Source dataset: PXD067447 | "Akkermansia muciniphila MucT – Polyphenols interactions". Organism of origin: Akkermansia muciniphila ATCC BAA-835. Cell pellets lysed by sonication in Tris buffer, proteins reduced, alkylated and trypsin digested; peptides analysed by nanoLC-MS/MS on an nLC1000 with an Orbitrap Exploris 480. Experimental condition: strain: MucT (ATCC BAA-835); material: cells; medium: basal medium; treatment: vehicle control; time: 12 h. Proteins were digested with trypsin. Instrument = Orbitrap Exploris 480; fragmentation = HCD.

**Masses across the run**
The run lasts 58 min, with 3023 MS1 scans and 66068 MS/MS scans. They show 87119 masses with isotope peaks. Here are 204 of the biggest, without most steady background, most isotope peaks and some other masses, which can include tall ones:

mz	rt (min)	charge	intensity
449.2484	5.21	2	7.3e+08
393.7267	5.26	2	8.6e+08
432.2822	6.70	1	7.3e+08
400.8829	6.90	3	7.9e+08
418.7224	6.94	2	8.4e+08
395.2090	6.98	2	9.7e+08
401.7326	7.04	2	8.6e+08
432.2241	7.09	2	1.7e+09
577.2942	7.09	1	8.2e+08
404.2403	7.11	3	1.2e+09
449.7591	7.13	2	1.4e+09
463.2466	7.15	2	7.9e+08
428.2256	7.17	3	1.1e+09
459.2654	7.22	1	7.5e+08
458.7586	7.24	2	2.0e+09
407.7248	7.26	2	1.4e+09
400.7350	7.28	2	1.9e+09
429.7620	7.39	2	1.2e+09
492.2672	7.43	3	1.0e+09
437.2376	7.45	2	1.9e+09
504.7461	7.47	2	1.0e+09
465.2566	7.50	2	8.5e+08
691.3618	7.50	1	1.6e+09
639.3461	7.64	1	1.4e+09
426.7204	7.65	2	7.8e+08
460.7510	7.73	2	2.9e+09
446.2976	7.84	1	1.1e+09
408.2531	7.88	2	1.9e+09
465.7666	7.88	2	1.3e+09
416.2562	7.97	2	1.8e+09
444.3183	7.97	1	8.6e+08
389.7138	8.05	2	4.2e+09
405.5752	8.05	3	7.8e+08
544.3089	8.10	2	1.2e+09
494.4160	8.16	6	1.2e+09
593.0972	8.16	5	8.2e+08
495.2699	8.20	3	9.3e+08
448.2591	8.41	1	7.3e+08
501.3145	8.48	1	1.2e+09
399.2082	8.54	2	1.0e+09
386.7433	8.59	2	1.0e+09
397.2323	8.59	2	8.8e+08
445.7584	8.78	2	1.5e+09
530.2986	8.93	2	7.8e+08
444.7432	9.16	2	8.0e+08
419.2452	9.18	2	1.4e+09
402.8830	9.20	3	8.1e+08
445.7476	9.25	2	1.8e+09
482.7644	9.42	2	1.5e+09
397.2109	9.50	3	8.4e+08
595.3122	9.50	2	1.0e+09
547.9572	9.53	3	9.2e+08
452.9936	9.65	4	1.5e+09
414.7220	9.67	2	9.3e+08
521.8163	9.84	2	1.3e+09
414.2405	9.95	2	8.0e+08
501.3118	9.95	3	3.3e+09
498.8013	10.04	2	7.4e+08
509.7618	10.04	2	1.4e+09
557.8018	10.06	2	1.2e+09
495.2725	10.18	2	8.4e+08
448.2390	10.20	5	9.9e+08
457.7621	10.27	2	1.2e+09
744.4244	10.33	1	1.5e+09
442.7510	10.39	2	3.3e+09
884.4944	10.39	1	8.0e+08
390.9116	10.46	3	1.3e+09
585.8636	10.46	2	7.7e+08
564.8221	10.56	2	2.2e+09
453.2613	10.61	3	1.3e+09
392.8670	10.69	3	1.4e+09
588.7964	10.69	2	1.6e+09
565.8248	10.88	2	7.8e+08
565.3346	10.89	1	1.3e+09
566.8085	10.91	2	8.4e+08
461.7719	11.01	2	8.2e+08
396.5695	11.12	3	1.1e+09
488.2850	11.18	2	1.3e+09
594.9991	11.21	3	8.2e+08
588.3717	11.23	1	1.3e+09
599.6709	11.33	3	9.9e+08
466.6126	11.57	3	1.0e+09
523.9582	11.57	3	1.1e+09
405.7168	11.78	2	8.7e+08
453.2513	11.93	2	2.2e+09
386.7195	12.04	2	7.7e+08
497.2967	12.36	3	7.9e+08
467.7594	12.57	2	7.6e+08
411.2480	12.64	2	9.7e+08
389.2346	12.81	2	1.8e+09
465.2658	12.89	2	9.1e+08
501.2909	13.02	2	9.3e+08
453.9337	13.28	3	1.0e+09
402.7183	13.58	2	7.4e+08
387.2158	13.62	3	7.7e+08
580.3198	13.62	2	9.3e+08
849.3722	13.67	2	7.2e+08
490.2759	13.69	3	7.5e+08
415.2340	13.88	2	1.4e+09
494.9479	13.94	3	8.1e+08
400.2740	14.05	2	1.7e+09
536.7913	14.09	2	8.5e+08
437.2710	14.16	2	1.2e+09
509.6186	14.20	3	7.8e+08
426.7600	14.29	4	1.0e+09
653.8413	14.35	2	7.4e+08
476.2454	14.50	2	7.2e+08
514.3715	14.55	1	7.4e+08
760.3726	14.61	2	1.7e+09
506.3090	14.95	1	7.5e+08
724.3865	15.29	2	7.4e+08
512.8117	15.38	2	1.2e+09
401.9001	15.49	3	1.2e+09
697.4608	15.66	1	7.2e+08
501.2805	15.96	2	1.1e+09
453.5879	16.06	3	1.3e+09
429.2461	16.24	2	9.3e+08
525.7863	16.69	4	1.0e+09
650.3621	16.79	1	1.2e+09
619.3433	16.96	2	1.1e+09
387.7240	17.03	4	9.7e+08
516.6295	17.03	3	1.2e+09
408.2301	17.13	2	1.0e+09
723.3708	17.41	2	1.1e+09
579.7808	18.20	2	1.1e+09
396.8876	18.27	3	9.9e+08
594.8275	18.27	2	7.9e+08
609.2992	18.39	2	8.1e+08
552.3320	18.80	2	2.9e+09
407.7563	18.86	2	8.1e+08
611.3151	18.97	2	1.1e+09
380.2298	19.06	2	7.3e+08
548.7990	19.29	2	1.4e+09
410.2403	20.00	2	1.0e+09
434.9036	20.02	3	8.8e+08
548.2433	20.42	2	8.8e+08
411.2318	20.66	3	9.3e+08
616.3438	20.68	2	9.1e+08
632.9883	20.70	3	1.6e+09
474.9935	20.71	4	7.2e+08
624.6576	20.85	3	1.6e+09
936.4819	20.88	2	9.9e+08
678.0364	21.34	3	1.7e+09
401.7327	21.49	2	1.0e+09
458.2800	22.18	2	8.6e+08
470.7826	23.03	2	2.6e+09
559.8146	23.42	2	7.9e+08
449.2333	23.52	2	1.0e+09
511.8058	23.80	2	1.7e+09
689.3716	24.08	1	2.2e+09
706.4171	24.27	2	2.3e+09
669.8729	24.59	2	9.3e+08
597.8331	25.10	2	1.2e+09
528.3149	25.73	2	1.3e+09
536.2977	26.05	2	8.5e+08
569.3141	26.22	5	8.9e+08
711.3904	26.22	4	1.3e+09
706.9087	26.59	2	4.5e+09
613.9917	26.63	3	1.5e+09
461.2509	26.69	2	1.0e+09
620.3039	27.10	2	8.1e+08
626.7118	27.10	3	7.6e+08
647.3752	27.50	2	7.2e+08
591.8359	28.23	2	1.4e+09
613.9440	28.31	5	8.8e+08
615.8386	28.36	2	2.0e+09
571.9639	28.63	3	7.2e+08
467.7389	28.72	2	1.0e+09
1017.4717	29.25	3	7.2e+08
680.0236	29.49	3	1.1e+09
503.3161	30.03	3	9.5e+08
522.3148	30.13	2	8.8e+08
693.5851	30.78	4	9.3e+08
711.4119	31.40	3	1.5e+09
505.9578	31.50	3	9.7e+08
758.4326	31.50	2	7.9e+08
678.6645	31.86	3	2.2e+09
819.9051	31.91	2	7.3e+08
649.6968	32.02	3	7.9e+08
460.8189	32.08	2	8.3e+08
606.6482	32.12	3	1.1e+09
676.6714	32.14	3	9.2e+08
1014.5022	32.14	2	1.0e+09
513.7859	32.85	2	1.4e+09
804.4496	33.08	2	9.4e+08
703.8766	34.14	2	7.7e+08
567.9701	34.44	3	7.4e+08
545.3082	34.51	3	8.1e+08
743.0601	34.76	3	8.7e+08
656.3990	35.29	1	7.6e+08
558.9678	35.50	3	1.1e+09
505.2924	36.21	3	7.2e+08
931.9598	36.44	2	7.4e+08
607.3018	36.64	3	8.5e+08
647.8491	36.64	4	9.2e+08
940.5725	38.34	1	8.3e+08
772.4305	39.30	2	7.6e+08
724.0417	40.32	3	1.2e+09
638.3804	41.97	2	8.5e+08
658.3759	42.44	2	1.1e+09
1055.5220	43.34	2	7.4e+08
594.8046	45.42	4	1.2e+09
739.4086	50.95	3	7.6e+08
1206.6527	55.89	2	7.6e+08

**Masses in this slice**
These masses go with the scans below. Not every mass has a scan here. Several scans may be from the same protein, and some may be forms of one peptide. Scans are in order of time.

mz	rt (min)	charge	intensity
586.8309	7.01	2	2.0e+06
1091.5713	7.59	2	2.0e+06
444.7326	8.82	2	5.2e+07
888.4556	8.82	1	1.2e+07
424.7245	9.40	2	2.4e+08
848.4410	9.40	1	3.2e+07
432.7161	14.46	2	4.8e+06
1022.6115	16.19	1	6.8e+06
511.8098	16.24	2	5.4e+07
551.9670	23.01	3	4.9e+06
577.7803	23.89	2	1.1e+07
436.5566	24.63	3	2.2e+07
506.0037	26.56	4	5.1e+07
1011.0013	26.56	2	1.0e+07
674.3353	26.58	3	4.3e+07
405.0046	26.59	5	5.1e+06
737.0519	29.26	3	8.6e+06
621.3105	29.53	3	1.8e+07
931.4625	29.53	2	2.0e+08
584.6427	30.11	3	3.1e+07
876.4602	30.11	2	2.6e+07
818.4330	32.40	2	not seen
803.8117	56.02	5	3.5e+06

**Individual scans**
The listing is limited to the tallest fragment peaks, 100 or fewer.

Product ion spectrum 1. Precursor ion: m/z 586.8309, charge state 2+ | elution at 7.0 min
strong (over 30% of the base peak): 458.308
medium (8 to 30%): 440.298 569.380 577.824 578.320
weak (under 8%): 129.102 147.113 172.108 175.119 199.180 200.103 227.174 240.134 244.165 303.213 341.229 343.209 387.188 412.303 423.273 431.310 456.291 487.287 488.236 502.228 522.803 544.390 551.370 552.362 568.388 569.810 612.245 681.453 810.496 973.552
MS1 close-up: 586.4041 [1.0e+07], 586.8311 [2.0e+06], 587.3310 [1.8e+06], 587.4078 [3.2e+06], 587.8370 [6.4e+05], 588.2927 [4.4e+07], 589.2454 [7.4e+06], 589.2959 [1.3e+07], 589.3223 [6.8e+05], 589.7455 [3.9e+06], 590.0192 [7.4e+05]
Shortlist:
* QAYEHLKKR (confidence 99%)
Protein: 6-phosphofructokinase (Amuc_0210, B2UMA5)
Explained peaks: [(172.11, "a2"), (175.12, "y1"), (200.10, "b2"), (303.21, "y2"), (341.23, "y5++"), (431.31, "y3"), (487.29, "y7++"), (522.80, "y8++"), (544.39, "y4"), (577.82, "precursor-H2O++"), (578.32, "precursor-NH3++"), (612.25, "b5-NH3"), (681.45, "y5"), (810.50, "y6"), (973.55, "y7")]

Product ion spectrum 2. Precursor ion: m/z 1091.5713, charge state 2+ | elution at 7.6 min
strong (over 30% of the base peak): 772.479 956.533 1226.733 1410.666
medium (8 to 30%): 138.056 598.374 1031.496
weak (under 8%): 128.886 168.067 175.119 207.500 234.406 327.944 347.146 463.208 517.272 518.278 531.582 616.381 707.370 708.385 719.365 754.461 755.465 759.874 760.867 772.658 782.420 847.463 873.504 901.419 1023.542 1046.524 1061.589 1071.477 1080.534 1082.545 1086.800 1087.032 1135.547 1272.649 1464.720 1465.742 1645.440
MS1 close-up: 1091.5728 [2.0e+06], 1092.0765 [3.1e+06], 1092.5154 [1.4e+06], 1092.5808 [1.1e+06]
Shortlist:
* EATRELTSDMIYRGGTLLR (confidence 25%)
* none of these (confidence 75%)
Protein: a variant or close relative of 6-phosphofructokinase (Amuc_0210, B2UMA5), if the peptide is right
Explained peaks: [(175.12, "y1"), (598.37, "y6-H2O"), (616.38, "y6"), (754.46, "y7-H2O"), (755.47, "y7-NH3"), (772.48, "y7"), (1082.55, "precursor-H2O++"), (1410.67, "b12"), (1465.74, "y13-NH3")]

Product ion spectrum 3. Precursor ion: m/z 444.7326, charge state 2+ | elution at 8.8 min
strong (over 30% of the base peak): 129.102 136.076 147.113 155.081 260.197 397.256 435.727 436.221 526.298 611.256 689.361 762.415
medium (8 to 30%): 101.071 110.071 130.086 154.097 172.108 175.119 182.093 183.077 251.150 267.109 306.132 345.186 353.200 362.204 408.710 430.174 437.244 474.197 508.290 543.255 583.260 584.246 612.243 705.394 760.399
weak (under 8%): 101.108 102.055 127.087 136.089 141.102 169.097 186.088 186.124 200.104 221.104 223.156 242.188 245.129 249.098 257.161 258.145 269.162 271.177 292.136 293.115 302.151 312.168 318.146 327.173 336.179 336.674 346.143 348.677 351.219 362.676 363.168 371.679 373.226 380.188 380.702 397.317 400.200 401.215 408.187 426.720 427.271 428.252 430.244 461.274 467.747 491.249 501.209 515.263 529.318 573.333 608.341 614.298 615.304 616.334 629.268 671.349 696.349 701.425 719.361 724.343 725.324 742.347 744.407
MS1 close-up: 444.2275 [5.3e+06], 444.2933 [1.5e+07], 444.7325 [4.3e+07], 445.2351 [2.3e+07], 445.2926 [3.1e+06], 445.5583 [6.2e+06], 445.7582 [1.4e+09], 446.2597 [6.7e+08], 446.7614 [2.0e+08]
Against scan 1, this peptide measures about 284.20 Da lighter. Recurring here: scan 1's b2. Shifted by that mass: that scan's y3 to 147.11 (y1 here), y4 to 260.20 (y2 here), y5 to 397.26 (y3 here), y6 to 526.30 (y4 here), y7 to 689.36 (y5 here).
Shortlist:
* QAYEHLK (confidence 99%)
Protein: 6-phosphofructokinase (Amuc_0210, B2UMA5)
Explained peaks: [(101.07, "a1"), (101.11, "imm K"), (102.06, "imm E"), (110.07, "imm H"), (129.10, "y1-H2O"), (130.09, "y1-NH3"), (136.08, "imm Y"), (147.11, "y1"), (172.11, "a2"), (182.09, "b2-H2O"), (183.08, "b2-NH3"), (200.10, "b2"), (223.16, "internal HL-CO"), (242.19, "y2-H2O"), (249.10, "internal EH-H2O"), (251.15, "internal HL"), (260.20, "y2"), (267.11, "internal EH"), (293.12, "internal YE"), (306.13, "b5-H2O++"), (336.18, "y5-H2O++"), (336.67, "y5-NH3++"), (345.19, "y5++"), (346.14, "b3-NH3"), (362.68, "b6-H2O++"), (363.17, "b3"), (371.68, "b6++"), (380.70, "y6++"), (397.26, "y3"), (430.17, "internal YEH"), (435.73, "precursor-H2O++"), (436.22, "precursor-NH3++"), (474.20, "b4-H2O"), (501.21, "internal AYEH"), (508.29, "y4-H2O"), (526.30, "y4"), (543.26, "internal YEHL"), (611.26, "b5-H2O"), (612.24, "b5-NH3"), (629.27, "b5"), (671.35, "y5-H2O"), (689.36, "y5"), (724.34, "b6-H2O"), (725.32, "b6-NH3"), (742.35, "b6"), (760.40, "y6")]

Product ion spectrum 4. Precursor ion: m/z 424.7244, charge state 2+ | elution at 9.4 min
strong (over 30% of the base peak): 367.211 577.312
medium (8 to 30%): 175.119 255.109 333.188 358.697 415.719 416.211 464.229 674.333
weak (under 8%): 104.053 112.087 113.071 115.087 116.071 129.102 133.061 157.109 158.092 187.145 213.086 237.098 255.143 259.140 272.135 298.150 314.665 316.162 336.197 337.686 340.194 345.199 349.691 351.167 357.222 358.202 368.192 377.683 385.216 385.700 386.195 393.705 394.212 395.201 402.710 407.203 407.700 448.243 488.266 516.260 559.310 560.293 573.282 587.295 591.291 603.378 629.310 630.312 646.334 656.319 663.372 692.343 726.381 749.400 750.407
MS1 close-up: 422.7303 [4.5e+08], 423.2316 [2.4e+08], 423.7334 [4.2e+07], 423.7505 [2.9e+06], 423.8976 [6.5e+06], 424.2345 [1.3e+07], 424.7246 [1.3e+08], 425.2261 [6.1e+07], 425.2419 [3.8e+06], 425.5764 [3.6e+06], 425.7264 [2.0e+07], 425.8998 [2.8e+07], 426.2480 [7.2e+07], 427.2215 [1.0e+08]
Shortlist:
* DRLMGTR (confidence 99%)
Protein: 6-phosphofructokinase (Amuc_0210, B2UMA5)
Explained peaks: [(104.05, "imm M"), (112.09, "imm R-NH3"), (157.11, "y1-H2O"), (158.09, "y1-NH3"), (175.12, "y1"), (255.11, "b2-NH3"), (259.14, "y2-NH3"), (272.14, "b2"), (316.16, "y3-NH3"), (333.19, "y3"), (357.22, "a3"), (358.20, "y6-H2O++"), (358.70, "y6-NH3++"), (367.21, "y6++"), (368.19, "b3-NH3"), (385.22, "b3"), (415.72, "precursor-H2O++"), (416.21, "precursor-NH3++"), (464.23, "y4"), (488.27, "a4"), (516.26, "b4"), (573.28, "b5"), (577.31, "y5"), (646.33, "a6"), (656.32, "b6-H2O"), (674.33, "b6")]

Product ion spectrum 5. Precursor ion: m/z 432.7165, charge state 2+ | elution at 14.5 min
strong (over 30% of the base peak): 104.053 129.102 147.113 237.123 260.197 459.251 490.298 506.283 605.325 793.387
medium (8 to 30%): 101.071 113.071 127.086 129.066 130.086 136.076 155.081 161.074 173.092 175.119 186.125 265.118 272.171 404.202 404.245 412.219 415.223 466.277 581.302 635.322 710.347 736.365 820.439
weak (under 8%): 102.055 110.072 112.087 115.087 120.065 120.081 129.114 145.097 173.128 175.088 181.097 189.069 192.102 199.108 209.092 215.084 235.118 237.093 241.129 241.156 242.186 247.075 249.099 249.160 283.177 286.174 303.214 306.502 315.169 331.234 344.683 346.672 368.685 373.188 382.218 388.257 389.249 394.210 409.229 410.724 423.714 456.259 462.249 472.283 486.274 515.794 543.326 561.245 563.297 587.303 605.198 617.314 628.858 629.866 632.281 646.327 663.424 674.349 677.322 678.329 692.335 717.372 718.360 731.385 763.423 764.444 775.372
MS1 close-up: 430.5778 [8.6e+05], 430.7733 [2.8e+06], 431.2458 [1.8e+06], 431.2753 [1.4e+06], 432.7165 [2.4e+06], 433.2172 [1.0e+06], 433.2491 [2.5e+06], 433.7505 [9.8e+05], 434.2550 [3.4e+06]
Shortlist:
* AGMDTRLT (confidence 99%)
Protein: 6-phosphofructokinase (Amuc_0210, B2UMA5)
Explained peaks: [(101.07, "a2"), (102.06, "y1-H2O"), (104.05, "imm M"), (112.09, "imm R-NH3"), (120.07, "y1"), (129.07, "b2"), (129.11, "imm R"), (368.69, "y6++"), (373.19, "b7++"), (389.25, "y3"), (423.71, "precursor-H2O++"), (472.28, "y4-H2O"), (490.30, "y4"), (605.33, "y5"), (632.28, "b6"), (718.36, "y6-H2O"), (736.37, "y6"), (775.37, "y7-H2O"), (793.39, "y7")]

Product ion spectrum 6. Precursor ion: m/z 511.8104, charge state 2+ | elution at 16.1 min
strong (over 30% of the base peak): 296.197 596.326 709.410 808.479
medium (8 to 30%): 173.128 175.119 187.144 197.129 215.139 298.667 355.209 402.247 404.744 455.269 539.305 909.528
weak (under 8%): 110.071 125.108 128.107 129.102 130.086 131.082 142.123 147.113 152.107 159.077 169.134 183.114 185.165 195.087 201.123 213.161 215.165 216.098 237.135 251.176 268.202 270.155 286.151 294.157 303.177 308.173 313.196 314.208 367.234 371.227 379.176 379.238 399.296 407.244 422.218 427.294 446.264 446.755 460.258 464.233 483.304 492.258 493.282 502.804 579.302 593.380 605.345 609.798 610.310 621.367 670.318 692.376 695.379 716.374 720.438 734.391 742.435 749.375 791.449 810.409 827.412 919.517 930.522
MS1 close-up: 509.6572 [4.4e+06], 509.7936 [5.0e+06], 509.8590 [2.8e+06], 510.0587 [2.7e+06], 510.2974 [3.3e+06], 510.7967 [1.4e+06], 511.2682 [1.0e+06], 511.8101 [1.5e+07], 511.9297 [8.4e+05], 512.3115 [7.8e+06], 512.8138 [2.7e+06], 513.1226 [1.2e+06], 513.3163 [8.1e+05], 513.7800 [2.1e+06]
Shortlist:
* LTVLGHVQR (confidence 99%)
Protein: 6-phosphofructokinase (Amuc_0210, B2UMA5)
Explained peaks: [(110.07, "imm H"), (173.13, "internal TV-CO"), (175.12, "y1"), (183.11, "internal TV-H2O"), (185.17, "internal VL-CO"), (187.14, "a2"), (195.09, "internal GH"), (197.13, "b2-H2O"), (201.12, "internal TV"), (213.16, "internal VL"), (215.14, "b2"), (237.14, "internal HV"), (270.16, "y4++"), (286.15, "y2-NH3"), (294.16, "internal GHV"), (296.20, "b3-H2O"), (298.67, "y5++"), (303.18, "y2"), (308.17, "internal LGH"), (314.21, "b3"), (355.21, "y6++"), (371.23, "internal TVLG"), (399.30, "a4"), (402.25, "y3"), (404.74, "y7++"), (407.24, "internal VLGH"), (422.22, "internal GHVQ"), (427.29, "b4"), (446.26, "y8-H2O++"), (446.76, "y8-NH3++"), (455.27, "y8++"), (502.80, "precursor-H2O++"), (539.31, "y4"), (579.30, "y5-NH3"), (593.38, "a6"), (596.33, "y5"), (621.37, "b6"), (709.41, "y6"), (720.44, "b7"), (791.45, "y7-NH3"), (808.48, "y7"), (909.53, "y8")]
Probably co-isolated: EGRPTEKEILTCR (3+, m/z 511.27): y3 379.18, y4 492.26, y5 605.35, b6 670.32, y6 734.39

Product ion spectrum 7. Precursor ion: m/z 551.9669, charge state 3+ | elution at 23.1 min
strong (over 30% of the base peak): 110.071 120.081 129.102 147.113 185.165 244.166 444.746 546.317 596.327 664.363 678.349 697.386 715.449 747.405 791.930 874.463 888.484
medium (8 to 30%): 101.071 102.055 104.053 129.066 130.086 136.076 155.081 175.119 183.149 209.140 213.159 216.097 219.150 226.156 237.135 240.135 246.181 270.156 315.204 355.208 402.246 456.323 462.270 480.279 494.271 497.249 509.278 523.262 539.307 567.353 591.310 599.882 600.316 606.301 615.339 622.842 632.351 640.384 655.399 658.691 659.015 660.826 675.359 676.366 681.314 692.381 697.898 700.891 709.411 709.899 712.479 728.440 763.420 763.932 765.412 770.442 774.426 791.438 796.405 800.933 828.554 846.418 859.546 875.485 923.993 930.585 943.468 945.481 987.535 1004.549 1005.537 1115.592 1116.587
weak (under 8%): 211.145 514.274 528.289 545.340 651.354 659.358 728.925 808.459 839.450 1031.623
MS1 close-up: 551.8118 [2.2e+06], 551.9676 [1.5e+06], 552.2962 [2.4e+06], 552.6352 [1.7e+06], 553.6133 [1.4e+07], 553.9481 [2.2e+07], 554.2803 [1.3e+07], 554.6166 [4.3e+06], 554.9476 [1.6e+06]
Compared with scan 6, this peptide measures about 631.27 Da heavier. Recurring here: that scan's y1, y3, y4, y4++, y5, y6 and y6++. Shifted by that mass: that scan's b2 to 846.42 (b8 here), b3 to 945.48 (b9 here).
Shortlist:
* AGMDTRLTVLGHVQR (confidence 99%)
Protein: 6-phosphofructokinase (Amuc_0210, B2UMA5)
Explained peaks: [(101.07, "a2"), (104.05, "imm M"), (110.07, "imm H"), (129.07, "b2"), (175.12, "y1"), (270.16, "y4++"), (355.21, "y6++"), (402.25, "y3"), (509.28, "y13+++"), (528.29, "y14+++"), (539.31, "y4"), (596.33, "y5"), (640.38, "y11++"), (676.37, "b13++"), (692.38, "y6-NH3"), (697.90, "y12++"), (709.41, "y6"), (763.42, "y13++"), (791.93, "y14++"), (846.42, "b8"), (945.48, "b9"), (1115.59, "b11")]
Probably co-isolated: IVFADRGKVNVEKGVEFAPK (4+, m/z 551.56): y1 147.11, b2 213.16, y2 244.17, y3 315.20, y4 462.27, y5 591.31, y7 747.41

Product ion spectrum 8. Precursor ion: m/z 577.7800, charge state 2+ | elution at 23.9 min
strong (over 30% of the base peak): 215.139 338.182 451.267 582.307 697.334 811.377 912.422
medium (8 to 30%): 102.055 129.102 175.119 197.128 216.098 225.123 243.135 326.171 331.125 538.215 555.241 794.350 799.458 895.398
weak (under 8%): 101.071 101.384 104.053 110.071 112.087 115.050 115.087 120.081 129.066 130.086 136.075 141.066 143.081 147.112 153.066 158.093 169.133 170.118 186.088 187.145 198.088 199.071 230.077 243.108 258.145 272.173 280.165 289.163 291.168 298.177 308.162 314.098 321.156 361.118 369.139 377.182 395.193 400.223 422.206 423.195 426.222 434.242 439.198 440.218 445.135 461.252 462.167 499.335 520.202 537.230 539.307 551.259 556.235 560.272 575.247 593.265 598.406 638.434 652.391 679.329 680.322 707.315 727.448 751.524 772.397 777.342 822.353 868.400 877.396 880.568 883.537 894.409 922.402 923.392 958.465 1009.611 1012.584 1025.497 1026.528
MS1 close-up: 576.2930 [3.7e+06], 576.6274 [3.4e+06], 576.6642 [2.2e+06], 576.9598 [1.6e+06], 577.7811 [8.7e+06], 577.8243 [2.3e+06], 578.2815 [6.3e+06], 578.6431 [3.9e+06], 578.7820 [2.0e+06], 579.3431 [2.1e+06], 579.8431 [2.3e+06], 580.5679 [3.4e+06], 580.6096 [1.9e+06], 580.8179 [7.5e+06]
Shortlist:
* ELTNDMIYR (confidence 99%)
Protein: 6-phosphofructokinase (Amuc_0210, B2UMA5)
Explained peaks: [(102.06, "a1"), (104.05, "imm M"), (112.09, "imm R-NH3"), (136.08, "imm Y"), (158.09, "y1-NH3"), (175.12, "y1"), (198.09, "internal TN-H2O"), (215.14, "a2"), (216.10, "internal TN"), (225.12, "b2-H2O"), (230.08, "internal ND"), (243.14, "b2"), (321.16, "y2-NH3"), (326.17, "b3-H2O"), (331.13, "internal TND"), (338.18, "y2"), (361.12, "internal NDM"), (434.24, "y3-NH3"), (440.22, "b4-H2O"), (451.27, "y3"), (462.17, "internal TNDM"), (555.24, "b5-H2O"), (582.31, "y4"), (679.33, "y5-H2O"), (697.33, "y5"), (794.35, "y6-NH3"), (811.38, "y6"), (894.41, "y7-H2O"), (895.40, "y7-NH3"), (912.42, "y7")]

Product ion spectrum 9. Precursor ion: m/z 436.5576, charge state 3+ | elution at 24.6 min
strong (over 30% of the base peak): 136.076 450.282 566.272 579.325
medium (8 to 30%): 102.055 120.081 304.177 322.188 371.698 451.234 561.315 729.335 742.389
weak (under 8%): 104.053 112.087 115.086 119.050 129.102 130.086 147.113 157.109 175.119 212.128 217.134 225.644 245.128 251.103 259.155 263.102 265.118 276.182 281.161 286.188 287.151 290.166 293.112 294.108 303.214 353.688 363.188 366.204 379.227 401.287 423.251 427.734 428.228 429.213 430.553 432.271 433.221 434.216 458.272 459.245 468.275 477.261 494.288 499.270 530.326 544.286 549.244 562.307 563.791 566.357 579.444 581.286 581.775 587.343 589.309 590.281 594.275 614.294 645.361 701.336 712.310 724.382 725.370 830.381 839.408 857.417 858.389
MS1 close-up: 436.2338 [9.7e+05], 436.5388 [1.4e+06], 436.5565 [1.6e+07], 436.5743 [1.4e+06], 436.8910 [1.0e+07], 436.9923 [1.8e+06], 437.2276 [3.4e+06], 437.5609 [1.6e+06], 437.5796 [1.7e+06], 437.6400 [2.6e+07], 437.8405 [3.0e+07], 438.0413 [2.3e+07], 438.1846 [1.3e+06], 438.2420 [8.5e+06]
Shortlist:
* RFFDYEFRK (confidence 99%)
Protein: 6-phosphofructokinase (Amuc_0210, B2UMA5)
Explained peaks: [(102.06, "imm E"), (112.09, "imm R-NH3"), (120.08, "imm F"), (129.10, "y1-H2O"), (130.09, "y1-NH3"), (136.08, "imm Y"), (147.11, "y1"), (217.13, "y3-NH3++"), (225.64, "y3++"), (263.10, "internal FD"), (265.12, "internal YE-CO"), (276.18, "a2"), (281.16, "y4-H2O++"), (286.19, "y2-NH3"), (287.15, "b2-NH3"), (290.17, "y4++"), (293.11, "internal YE"), (303.21, "y2"), (304.18, "b2"), (363.19, "y5-NH3++"), (371.70, "y5++"), (423.25, "a3"), (429.21, "y6++"), (430.55, "precursor-H2O+++"), (432.27, "y3-H2O"), (433.22, "internal EFR"), (434.22, "b3-NH3"), (450.28, "y3"), (549.24, "b4-NH3"), (561.32, "y4-H2O"), (566.27, "b4"), (579.33, "y4"), (701.34, "a5"), (712.31, "b5-NH3"), (724.38, "y5-H2O"), (729.34, "b5"), (742.39, "y5"), (839.41, "y6-H2O"), (857.42, "y6")]

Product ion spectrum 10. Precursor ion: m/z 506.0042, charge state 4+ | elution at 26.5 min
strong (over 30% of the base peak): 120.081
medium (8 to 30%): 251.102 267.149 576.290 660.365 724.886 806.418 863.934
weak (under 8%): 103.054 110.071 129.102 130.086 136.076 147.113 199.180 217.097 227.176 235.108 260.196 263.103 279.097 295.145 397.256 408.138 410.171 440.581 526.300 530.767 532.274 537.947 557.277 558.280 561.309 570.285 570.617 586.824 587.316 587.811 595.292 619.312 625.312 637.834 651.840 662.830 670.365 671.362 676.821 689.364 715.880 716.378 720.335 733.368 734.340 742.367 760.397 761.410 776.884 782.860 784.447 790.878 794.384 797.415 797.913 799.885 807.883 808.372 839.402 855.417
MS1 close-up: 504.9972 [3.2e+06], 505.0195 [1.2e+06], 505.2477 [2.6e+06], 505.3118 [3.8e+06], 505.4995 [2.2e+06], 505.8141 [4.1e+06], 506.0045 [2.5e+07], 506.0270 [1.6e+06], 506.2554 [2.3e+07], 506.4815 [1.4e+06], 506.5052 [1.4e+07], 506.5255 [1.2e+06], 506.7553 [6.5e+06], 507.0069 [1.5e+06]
Compared with scan 3, the neutral mass is about 1132.54 Da heavier. Recurring here: scan 3's y1, y2, y3, y4, y5 and y6.
Shortlist:
* FFDYEFRKQAYEHLK (confidence 99%)
Protein: 6-phosphofructokinase (Amuc_0210, B2UMA5)
Explained peaks: [(110.07, "imm H"), (120.08, "imm F"), (129.10, "y1-H2O"), (130.09, "y1-NH3"), (136.08, "imm Y"), (147.11, "y1"), (235.11, "internal AY"), (251.10, "internal DY-CO"), (260.20, "y2"), (263.10, "internal FD"), (267.15, "a2"), (279.10, "internal DY"), (295.15, "b2"), (397.26, "y3"), (408.14, "internal DYE"), (410.17, "b3"), (440.58, "y10+++"), (526.30, "y4"), (537.95, "y12+++"), (576.29, "y13+++"), (625.31, "y14+++"), (660.37, "y10++"), (689.36, "y5"), (715.88, "y11-H2O++"), (716.38, "y11-NH3++"), (724.89, "y11++"), (760.40, "y6"), (797.42, "y12-H2O++"), (797.91, "y12-H2O++ iso1"), (806.42, "y12++"), (855.42, "y13-NH3++"), (863.93, "y13++")]

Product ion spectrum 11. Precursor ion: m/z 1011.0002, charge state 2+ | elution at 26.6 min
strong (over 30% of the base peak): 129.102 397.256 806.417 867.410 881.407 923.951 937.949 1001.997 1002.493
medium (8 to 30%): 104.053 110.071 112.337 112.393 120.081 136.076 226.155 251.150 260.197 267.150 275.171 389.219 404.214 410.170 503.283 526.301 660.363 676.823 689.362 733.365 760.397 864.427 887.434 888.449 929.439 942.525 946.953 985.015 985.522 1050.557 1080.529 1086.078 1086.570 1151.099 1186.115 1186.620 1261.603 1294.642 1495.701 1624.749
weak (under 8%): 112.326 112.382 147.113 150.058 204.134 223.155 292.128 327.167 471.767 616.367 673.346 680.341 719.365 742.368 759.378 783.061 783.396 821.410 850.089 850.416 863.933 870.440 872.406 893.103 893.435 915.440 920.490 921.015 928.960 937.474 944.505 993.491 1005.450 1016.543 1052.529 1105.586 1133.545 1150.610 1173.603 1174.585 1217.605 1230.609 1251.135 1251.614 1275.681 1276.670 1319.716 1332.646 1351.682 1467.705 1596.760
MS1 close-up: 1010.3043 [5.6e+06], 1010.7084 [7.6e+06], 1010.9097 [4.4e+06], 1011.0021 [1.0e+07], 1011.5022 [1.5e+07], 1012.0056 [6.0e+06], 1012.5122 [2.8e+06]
The same neutral mass as scan 10, in a different charge state and at about the same time. Shared peaks include that scan's y2, y3, y4, y5, y6, y10++, y12++ and y13++.
Shortlist:
* FFDYEFRKQAYEHLK (confidence 99%)
Protein: 6-phosphofructokinase (Amuc_0210, B2UMA5)
Explained peaks: [(110.07, "imm H"), (120.08, "imm F"), (129.10, "y1-H2O"), (136.08, "imm Y"), (147.11, "y1"), (223.16, "internal HL-CO"), (251.15, "internal HL"), (260.20, "y2"), (267.15, "a2"), (397.26, "y3"), (410.17, "b3"), (526.30, "y4"), (660.36, "y10++"), (689.36, "y5"), (760.40, "y6"), (806.42, "y12++"), (863.93, "y13++"), (864.43, "y13++ iso1"), (870.44, "y7-H2O"), (872.41, "b13-H2O++"), (881.41, "b13++"), (888.45, "y7"), (929.44, "b14-NH3++"), (937.47, "y14++"), (937.95, "b14++"), (1002.00, "precursor-H2O++"), (1002.49, "precursor-NH3++"), (1005.45, "b7"), (1016.54, "y8"), (1133.55, "b8"), (1261.60, "b9"), (1319.72, "y10"), (1332.65, "b10"), (1467.71, "a11"), (1495.70, "b11"), (1596.76, "a12"), (1624.75, "b12")]

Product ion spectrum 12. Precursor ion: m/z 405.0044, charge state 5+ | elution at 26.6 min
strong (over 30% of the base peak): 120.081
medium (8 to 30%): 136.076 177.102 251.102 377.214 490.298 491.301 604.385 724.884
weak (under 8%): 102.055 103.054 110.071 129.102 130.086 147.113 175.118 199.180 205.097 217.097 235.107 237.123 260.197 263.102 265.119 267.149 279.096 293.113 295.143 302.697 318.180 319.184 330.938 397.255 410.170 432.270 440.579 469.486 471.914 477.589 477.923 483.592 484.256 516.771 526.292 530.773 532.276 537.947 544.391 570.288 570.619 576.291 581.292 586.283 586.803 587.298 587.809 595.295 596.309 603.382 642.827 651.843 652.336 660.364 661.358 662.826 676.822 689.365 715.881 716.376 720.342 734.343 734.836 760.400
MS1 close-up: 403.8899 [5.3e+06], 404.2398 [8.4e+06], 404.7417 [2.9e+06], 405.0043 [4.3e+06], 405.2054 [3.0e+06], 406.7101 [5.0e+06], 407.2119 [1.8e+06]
The same neutral mass as scan 11, in a different charge state and at about the same time. Shared peaks include that scan's b3, y1, y2, y3, y5, y6 and y10++.
Shortlist:
* FFDYEFRKQAYEHLK (confidence 99%)
Protein: 6-phosphofructokinase (Amuc_0210, B2UMA5)
Explained peaks: [(102.06, "imm E"), (110.07, "imm H"), (120.08, "imm F"), (129.10, "y1-H2O"), (130.09, "y1-NH3"), (136.08, "imm Y"), (147.11, "y1"), (235.11, "internal AY"), (251.10, "internal DY-CO"), (260.20, "y2"), (263.10, "internal FD"), (265.12, "internal YE-CO"), (267.15, "a2"), (279.10, "internal DY"), (293.11, "internal YE"), (295.14, "b2"), (397.26, "y3"), (410.17, "b3"), (432.27, "internal FRK"), (440.58, "y10+++"), (483.59, "y11+++"), (537.95, "y12+++"), (576.29, "y13+++"), (660.36, "y10++"), (689.37, "y5"), (715.88, "y11-H2O++"), (716.38, "y11-NH3++"), (724.88, "y11++"), (760.40, "y6")]
Probably co-isolated: GFLLTTR (2+, m/z 404.24): y1 175.12, b2 205.10, b3 318.18, y3 377.21, y4 490.30, y5 603.38

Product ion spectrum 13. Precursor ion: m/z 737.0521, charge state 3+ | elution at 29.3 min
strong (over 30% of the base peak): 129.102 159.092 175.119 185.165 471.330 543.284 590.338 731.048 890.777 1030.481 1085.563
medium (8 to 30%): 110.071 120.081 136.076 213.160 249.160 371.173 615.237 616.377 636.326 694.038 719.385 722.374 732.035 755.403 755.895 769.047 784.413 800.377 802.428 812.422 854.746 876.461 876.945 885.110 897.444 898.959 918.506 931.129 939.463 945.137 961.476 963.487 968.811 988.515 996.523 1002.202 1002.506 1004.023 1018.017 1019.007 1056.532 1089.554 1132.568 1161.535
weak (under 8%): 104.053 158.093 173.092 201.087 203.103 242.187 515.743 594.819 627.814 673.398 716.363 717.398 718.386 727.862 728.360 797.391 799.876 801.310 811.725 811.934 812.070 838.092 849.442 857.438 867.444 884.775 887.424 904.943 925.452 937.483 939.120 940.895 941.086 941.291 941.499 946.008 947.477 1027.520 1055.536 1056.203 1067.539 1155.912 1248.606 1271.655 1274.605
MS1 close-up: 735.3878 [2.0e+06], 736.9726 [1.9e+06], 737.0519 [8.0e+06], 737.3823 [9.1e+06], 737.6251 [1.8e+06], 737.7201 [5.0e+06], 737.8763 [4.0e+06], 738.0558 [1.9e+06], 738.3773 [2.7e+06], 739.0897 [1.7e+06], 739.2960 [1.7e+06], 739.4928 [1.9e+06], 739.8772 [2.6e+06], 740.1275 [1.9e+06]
Shortlist:
* EATRELTNDMIYRGGTLLR (confidence 99%)
Protein: 6-phosphofructokinase (Amuc_0210, B2UMA5)
Explained peaks: [(104.05, "imm M"), (136.08, "imm Y"), (158.09, "y1-NH3"), (173.09, "a2"), (175.12, "y1"), (201.09, "b2"), (515.74, "b9++"), (590.34, "y10++"), (616.38, "y6"), (694.04, "y18+++"), (731.05, "precursor-H2O+++"), (755.40, "y13++"), (797.39, "b13++"), (811.93, "y14++"), (867.44, "y15-H2O++"), (876.46, "y15++"), (897.44, "b8-H2O"), (904.94, "b16++"), (918.51, "y8-NH3"), (946.01, "y16-NH3++"), (961.48, "b17++"), (996.52, "y17-NH3++"), (1018.02, "b18++"), (1030.48, "b9"), (1161.54, "b10"), (1274.61, "b11")]
Probably co-isolated: TTWPWESDPKVK (2+, m/z 737.38): b2 203.10, y4 471.33, y7 802.43, y8 988.52, y9 1085.56

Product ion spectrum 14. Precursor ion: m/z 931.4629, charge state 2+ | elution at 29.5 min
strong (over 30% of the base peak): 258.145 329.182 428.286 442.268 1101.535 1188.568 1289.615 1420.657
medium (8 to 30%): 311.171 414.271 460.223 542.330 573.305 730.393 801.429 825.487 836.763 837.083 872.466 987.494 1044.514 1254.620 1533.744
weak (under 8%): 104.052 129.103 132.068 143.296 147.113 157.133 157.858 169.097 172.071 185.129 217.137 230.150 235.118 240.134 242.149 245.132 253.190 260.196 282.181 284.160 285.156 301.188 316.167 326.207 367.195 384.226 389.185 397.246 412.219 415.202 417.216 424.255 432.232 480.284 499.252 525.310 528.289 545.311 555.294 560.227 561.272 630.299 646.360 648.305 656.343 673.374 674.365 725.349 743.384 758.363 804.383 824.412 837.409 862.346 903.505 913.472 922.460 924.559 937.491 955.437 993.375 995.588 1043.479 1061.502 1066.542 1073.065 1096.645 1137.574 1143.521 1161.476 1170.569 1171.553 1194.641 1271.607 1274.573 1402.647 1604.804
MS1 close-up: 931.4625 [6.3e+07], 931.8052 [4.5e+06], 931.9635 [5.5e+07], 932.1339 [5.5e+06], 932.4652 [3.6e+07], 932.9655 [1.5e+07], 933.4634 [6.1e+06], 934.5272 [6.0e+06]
Shortlist:
* SGIAIMTSGGDAAGMNPAIK (confidence 99%)
Protein: 6-phosphofructokinase (Amuc_0210, B2UMA5)
Explained peaks: [(104.05, "imm M"), (129.10, "y1-H2O"), (147.11, "y1"), (157.13, "internal IA-CO"), (169.10, "internal PA"), (185.13, "internal IA"), (217.14, "internal IM-CO"), (230.15, "a3"), (240.13, "b3-H2O"), (242.15, "internal GIA"), (245.13, "internal IM"), (258.15, "b3"), (260.20, "y2"), (282.18, "internal PAI"), (301.19, "a4"), (311.17, "b4-H2O"), (316.17, "internal AIM"), (329.18, "b4"), (414.27, "a5"), (417.22, "internal AIMT"), (424.26, "b5-H2O"), (428.29, "y4"), (442.27, "b5"), (542.33, "y5"), (545.31, "a6"), (555.29, "b6-H2O"), (573.31, "b6"), (656.34, "b7-H2O"), (673.37, "y6"), (730.39, "y7"), (758.36, "y16-H2O++"), (801.43, "y8"), (872.47, "y9"), (922.46, "precursor-H2O++"), (987.49, "y10"), (1043.48, "b12-H2O"), (1044.51, "y11"), (1061.50, "b12"), (1101.54, "y12"), (1188.57, "y13"), (1271.61, "y14-H2O"), (1289.62, "y14"), (1402.65, "y15-H2O"), (1420.66, "y15"), (1533.74, "y16")]

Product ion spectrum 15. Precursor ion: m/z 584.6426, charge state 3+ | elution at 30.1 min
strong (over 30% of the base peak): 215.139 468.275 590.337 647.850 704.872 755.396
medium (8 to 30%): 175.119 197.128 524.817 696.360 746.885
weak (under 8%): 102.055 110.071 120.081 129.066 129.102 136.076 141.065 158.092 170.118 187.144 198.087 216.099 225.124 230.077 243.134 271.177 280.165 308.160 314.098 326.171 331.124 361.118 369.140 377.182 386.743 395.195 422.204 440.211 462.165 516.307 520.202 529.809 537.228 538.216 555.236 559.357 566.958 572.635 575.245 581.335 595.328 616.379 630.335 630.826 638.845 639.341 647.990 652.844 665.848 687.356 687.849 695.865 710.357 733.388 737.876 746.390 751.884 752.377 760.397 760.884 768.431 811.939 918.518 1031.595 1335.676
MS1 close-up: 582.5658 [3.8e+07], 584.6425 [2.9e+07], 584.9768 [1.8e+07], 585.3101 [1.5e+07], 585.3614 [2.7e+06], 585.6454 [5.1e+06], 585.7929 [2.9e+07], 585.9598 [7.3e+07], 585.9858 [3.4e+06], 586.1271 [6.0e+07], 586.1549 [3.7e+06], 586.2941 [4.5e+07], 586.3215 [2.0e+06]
Against scan 13, the neutral mass is about 457.23 Da lighter. The peaks in common include that scan's y1, y6, y10++, y13++ and y14++. Moved by the same mass, divided by the ion's charge: that scan's y15++ to 647.85 (y11++ here).
Shortlist:
* ELTNDMIYRGGTLLR (confidence 99%)
Protein: 6-phosphofructokinase (Amuc_0210, B2UMA5)
Explained peaks: [(102.06, "a1"), (136.08, "imm Y"), (158.09, "y1-NH3"), (175.12, "y1"), (198.09, "internal TN-H2O"), (215.14, "a2"), (216.10, "internal TN"), (225.12, "b2-H2O"), (230.08, "internal ND"), (243.13, "b2"), (271.18, "y2-NH3"), (326.17, "b3-H2O"), (331.12, "internal TND"), (361.12, "internal NDM"), (386.74, "y7++"), (440.21, "b4-H2O"), (462.17, "internal TNDM"), (468.28, "y8++"), (516.31, "y9-NH3++"), (524.82, "y9++"), (555.24, "b5-H2O"), (559.36, "y5"), (581.34, "y10-H2O++"), (590.34, "y10++"), (616.38, "y6"), (638.85, "y11-H2O++"), (639.34, "y11-NH3++"), (647.85, "y11++"), (695.87, "y12-H2O++"), (696.36, "y12-NH3++"), (704.87, "y12++"), (746.39, "y13-H2O++"), (746.89, "y13-NH3++"), (755.40, "y13++"), (811.94, "y14++"), (918.52, "y8-NH3"), (1031.60, "y9-NH3")]

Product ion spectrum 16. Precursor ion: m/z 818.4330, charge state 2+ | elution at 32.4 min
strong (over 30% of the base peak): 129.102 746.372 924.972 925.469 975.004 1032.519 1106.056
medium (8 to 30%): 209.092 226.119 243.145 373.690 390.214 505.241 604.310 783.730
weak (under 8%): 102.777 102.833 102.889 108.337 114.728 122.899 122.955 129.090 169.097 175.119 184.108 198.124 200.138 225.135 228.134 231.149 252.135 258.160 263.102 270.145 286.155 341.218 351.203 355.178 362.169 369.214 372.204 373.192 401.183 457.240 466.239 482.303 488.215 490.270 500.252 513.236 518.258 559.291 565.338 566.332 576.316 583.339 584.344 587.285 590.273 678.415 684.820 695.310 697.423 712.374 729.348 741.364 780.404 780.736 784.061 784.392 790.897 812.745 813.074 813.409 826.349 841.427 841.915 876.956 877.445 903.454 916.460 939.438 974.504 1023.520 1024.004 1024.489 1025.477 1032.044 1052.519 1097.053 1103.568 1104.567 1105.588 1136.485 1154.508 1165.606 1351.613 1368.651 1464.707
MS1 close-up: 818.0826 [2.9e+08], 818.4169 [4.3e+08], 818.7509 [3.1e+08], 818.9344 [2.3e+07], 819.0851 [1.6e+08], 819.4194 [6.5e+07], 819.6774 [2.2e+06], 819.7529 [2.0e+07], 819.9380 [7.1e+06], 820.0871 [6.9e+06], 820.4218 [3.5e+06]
Shortlist:
* NIDKLIIMGGDGSFR (confidence 90%)
Protein: 6-phosphofructokinase (Amuc_0210, B2UMA5)
Explained peaks: [(175.12, "y1"), (200.14, "a2"), (228.13, "b2"), (466.24, "y4"), (566.33, "b5-H2O"), (584.34, "b5"), (695.31, "y7"), (697.42, "b6"), (826.35, "y8"), (939.44, "y9"), (1052.52, "y10"), (1165.61, "y11")]
Probably co-isolated: NKFDVPATVLTIEYDPNRTCR (3+, m/z 818.08): b2 243.15, b3 390.21, b4 505.24, b5 604.31, y6 746.37

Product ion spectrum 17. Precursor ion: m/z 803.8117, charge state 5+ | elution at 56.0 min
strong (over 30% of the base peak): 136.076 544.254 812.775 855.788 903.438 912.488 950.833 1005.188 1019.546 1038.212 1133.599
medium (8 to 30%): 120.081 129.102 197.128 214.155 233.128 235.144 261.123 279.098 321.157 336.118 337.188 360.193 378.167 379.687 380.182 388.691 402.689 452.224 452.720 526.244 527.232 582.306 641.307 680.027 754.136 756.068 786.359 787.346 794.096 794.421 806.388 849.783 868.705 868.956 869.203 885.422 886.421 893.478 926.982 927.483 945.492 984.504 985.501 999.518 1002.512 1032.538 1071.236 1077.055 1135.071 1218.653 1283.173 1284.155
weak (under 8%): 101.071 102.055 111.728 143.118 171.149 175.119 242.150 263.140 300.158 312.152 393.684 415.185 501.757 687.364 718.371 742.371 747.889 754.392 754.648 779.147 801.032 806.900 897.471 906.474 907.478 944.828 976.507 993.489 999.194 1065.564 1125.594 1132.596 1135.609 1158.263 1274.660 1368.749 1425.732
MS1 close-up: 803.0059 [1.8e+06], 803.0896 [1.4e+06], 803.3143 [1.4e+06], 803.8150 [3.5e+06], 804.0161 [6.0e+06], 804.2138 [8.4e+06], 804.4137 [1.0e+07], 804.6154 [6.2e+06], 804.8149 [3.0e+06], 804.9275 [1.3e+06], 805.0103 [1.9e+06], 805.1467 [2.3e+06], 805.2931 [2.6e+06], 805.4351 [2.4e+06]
Shortlist:
* QLGMNPYVVYDGLEGLIDGKIKEATRELTNDMIYR (confidence 99%)
Protein: 6-phosphofructokinase (Amuc_0210, B2UMA5)
Explained peaks: [(101.07, "a1"), (102.06, "imm E"), (136.08, "imm Y"), (175.12, "y1"), (214.16, "a2"), (233.13, "internal PY-CO"), (235.14, "internal YV-CO"), (242.15, "b2"), (261.12, "internal PY"), (263.14, "internal YV"), (279.10, "internal YD"), (300.16, "internal GLE"), (321.16, "y2-NH3"), (336.12, "internal YDG"), (360.19, "internal PYV"), (378.17, "internal VYD"), (415.19, "internal DGLE"), (526.24, "b5-H2O"), (527.23, "b5-NH3"), (544.25, "b5"), (582.31, "y4"), (641.31, "b6"), (680.03, "y17+++"), (718.37, "y18+++"), (756.07, "y19+++"), (786.36, "b7-H2O"), (787.35, "b7-NH3"), (806.39, "y13++"), (812.78, "y21+++"), (855.79, "y22+++"), (885.42, "b8-H2O"), (886.42, "b8-NH3"), (893.48, "y23+++"), (903.44, "b8"), (912.49, "y24+++"), (926.98, "y15++"), (927.48, "y15++ iso1"), (950.83, "y25+++"), (984.50, "b9-H2O"), (985.50, "b9-H2O iso1"), (1002.51, "b9"), (1005.19, "y26+++"), (1019.55, "y17++"), (1038.21, "y27+++"), (1071.24, "y28+++"), (1077.06, "y18++"), (1125.59, "y29+++"), (1133.60, "y19++"), (1218.65, "y21++"), (1274.66, "y22-NH3++"), (1283.17, "y22++"), (1425.73, "y25++")]

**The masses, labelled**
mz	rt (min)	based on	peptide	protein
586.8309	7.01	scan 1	QAYEHLKKR	6-phosphofructokinase (B2UMA5)
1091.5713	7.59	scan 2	EATRELTSDMIYRGGTLLR (only a guess)	a variant or close relative of 6-phosphofructokinase (B2UMA5), if the peptide is right
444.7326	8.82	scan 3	QAYEHLK	6-phosphofructokinase (B2UMA5)
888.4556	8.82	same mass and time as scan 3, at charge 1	QAYEHLK	6-phosphofructokinase (B2UMA5)
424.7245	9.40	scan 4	DRLMGTR	6-phosphofructokinase (B2UMA5)
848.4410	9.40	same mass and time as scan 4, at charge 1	DRLMGTR	6-phosphofructokinase (B2UMA5)
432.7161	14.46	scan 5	AGMDTRLT	6-phosphofructokinase (B2UMA5)
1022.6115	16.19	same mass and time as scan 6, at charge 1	LTVLGHVQR	6-phosphofructokinase (B2UMA5)
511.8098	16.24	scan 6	LTVLGHVQR	6-phosphofructokinase (B2UMA5)
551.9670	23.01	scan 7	AGMDTRLTVLGHVQR	6-phosphofructokinase (B2UMA5)
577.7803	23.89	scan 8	ELTNDMIYR	6-phosphofructokinase (B2UMA5)
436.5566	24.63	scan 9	RFFDYEFRK	6-phosphofructokinase (B2UMA5)
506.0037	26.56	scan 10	FFDYEFRKQAYEHLK	6-phosphofructokinase (B2UMA5)
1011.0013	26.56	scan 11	FFDYEFRKQAYEHLK	6-phosphofructokinase (B2UMA5)
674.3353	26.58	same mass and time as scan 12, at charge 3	FFDYEFRKQAYEHLK	6-phosphofructokinase (B2UMA5)
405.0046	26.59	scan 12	FFDYEFRKQAYEHLK	6-phosphofructokinase (B2UMA5)
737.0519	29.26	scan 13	EATRELTNDMIYRGGTLLR	6-phosphofructokinase (B2UMA5)
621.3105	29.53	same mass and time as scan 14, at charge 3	SGIAIMTSGGDAAGMNPAIK	6-phosphofructokinase (B2UMA5)
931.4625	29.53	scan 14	SGIAIMTSGGDAAGMNPAIK	6-phosphofructokinase (B2UMA5)
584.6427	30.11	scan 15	ELTNDMIYRGGTLLR	6-phosphofructokinase (B2UMA5)
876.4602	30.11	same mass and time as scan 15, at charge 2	ELTNDMIYRGGTLLR	6-phosphofructokinase (B2UMA5)
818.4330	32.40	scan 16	NIDKLIIMGGDGSFR	6-phosphofructokinase (B2UMA5)
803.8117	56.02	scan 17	QLGMNPYVVYDGLEGLIDGKIKEATRELTNDMIYR	6-phosphofructokinase (B2UMA5)

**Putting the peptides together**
- Scans 1, 3, 4, 5, 6, 7, 8, 9, 10, 11, 12, 13, 14, 15, 16 and 17: 14 peptides of 6-phosphofructokinase (Amuc_0210, B2UMA5). These scans cover residues 2-21, 29-69, 75-107, 239-253 and 261-267 of its 320 residues. Scan 2 may belong here too.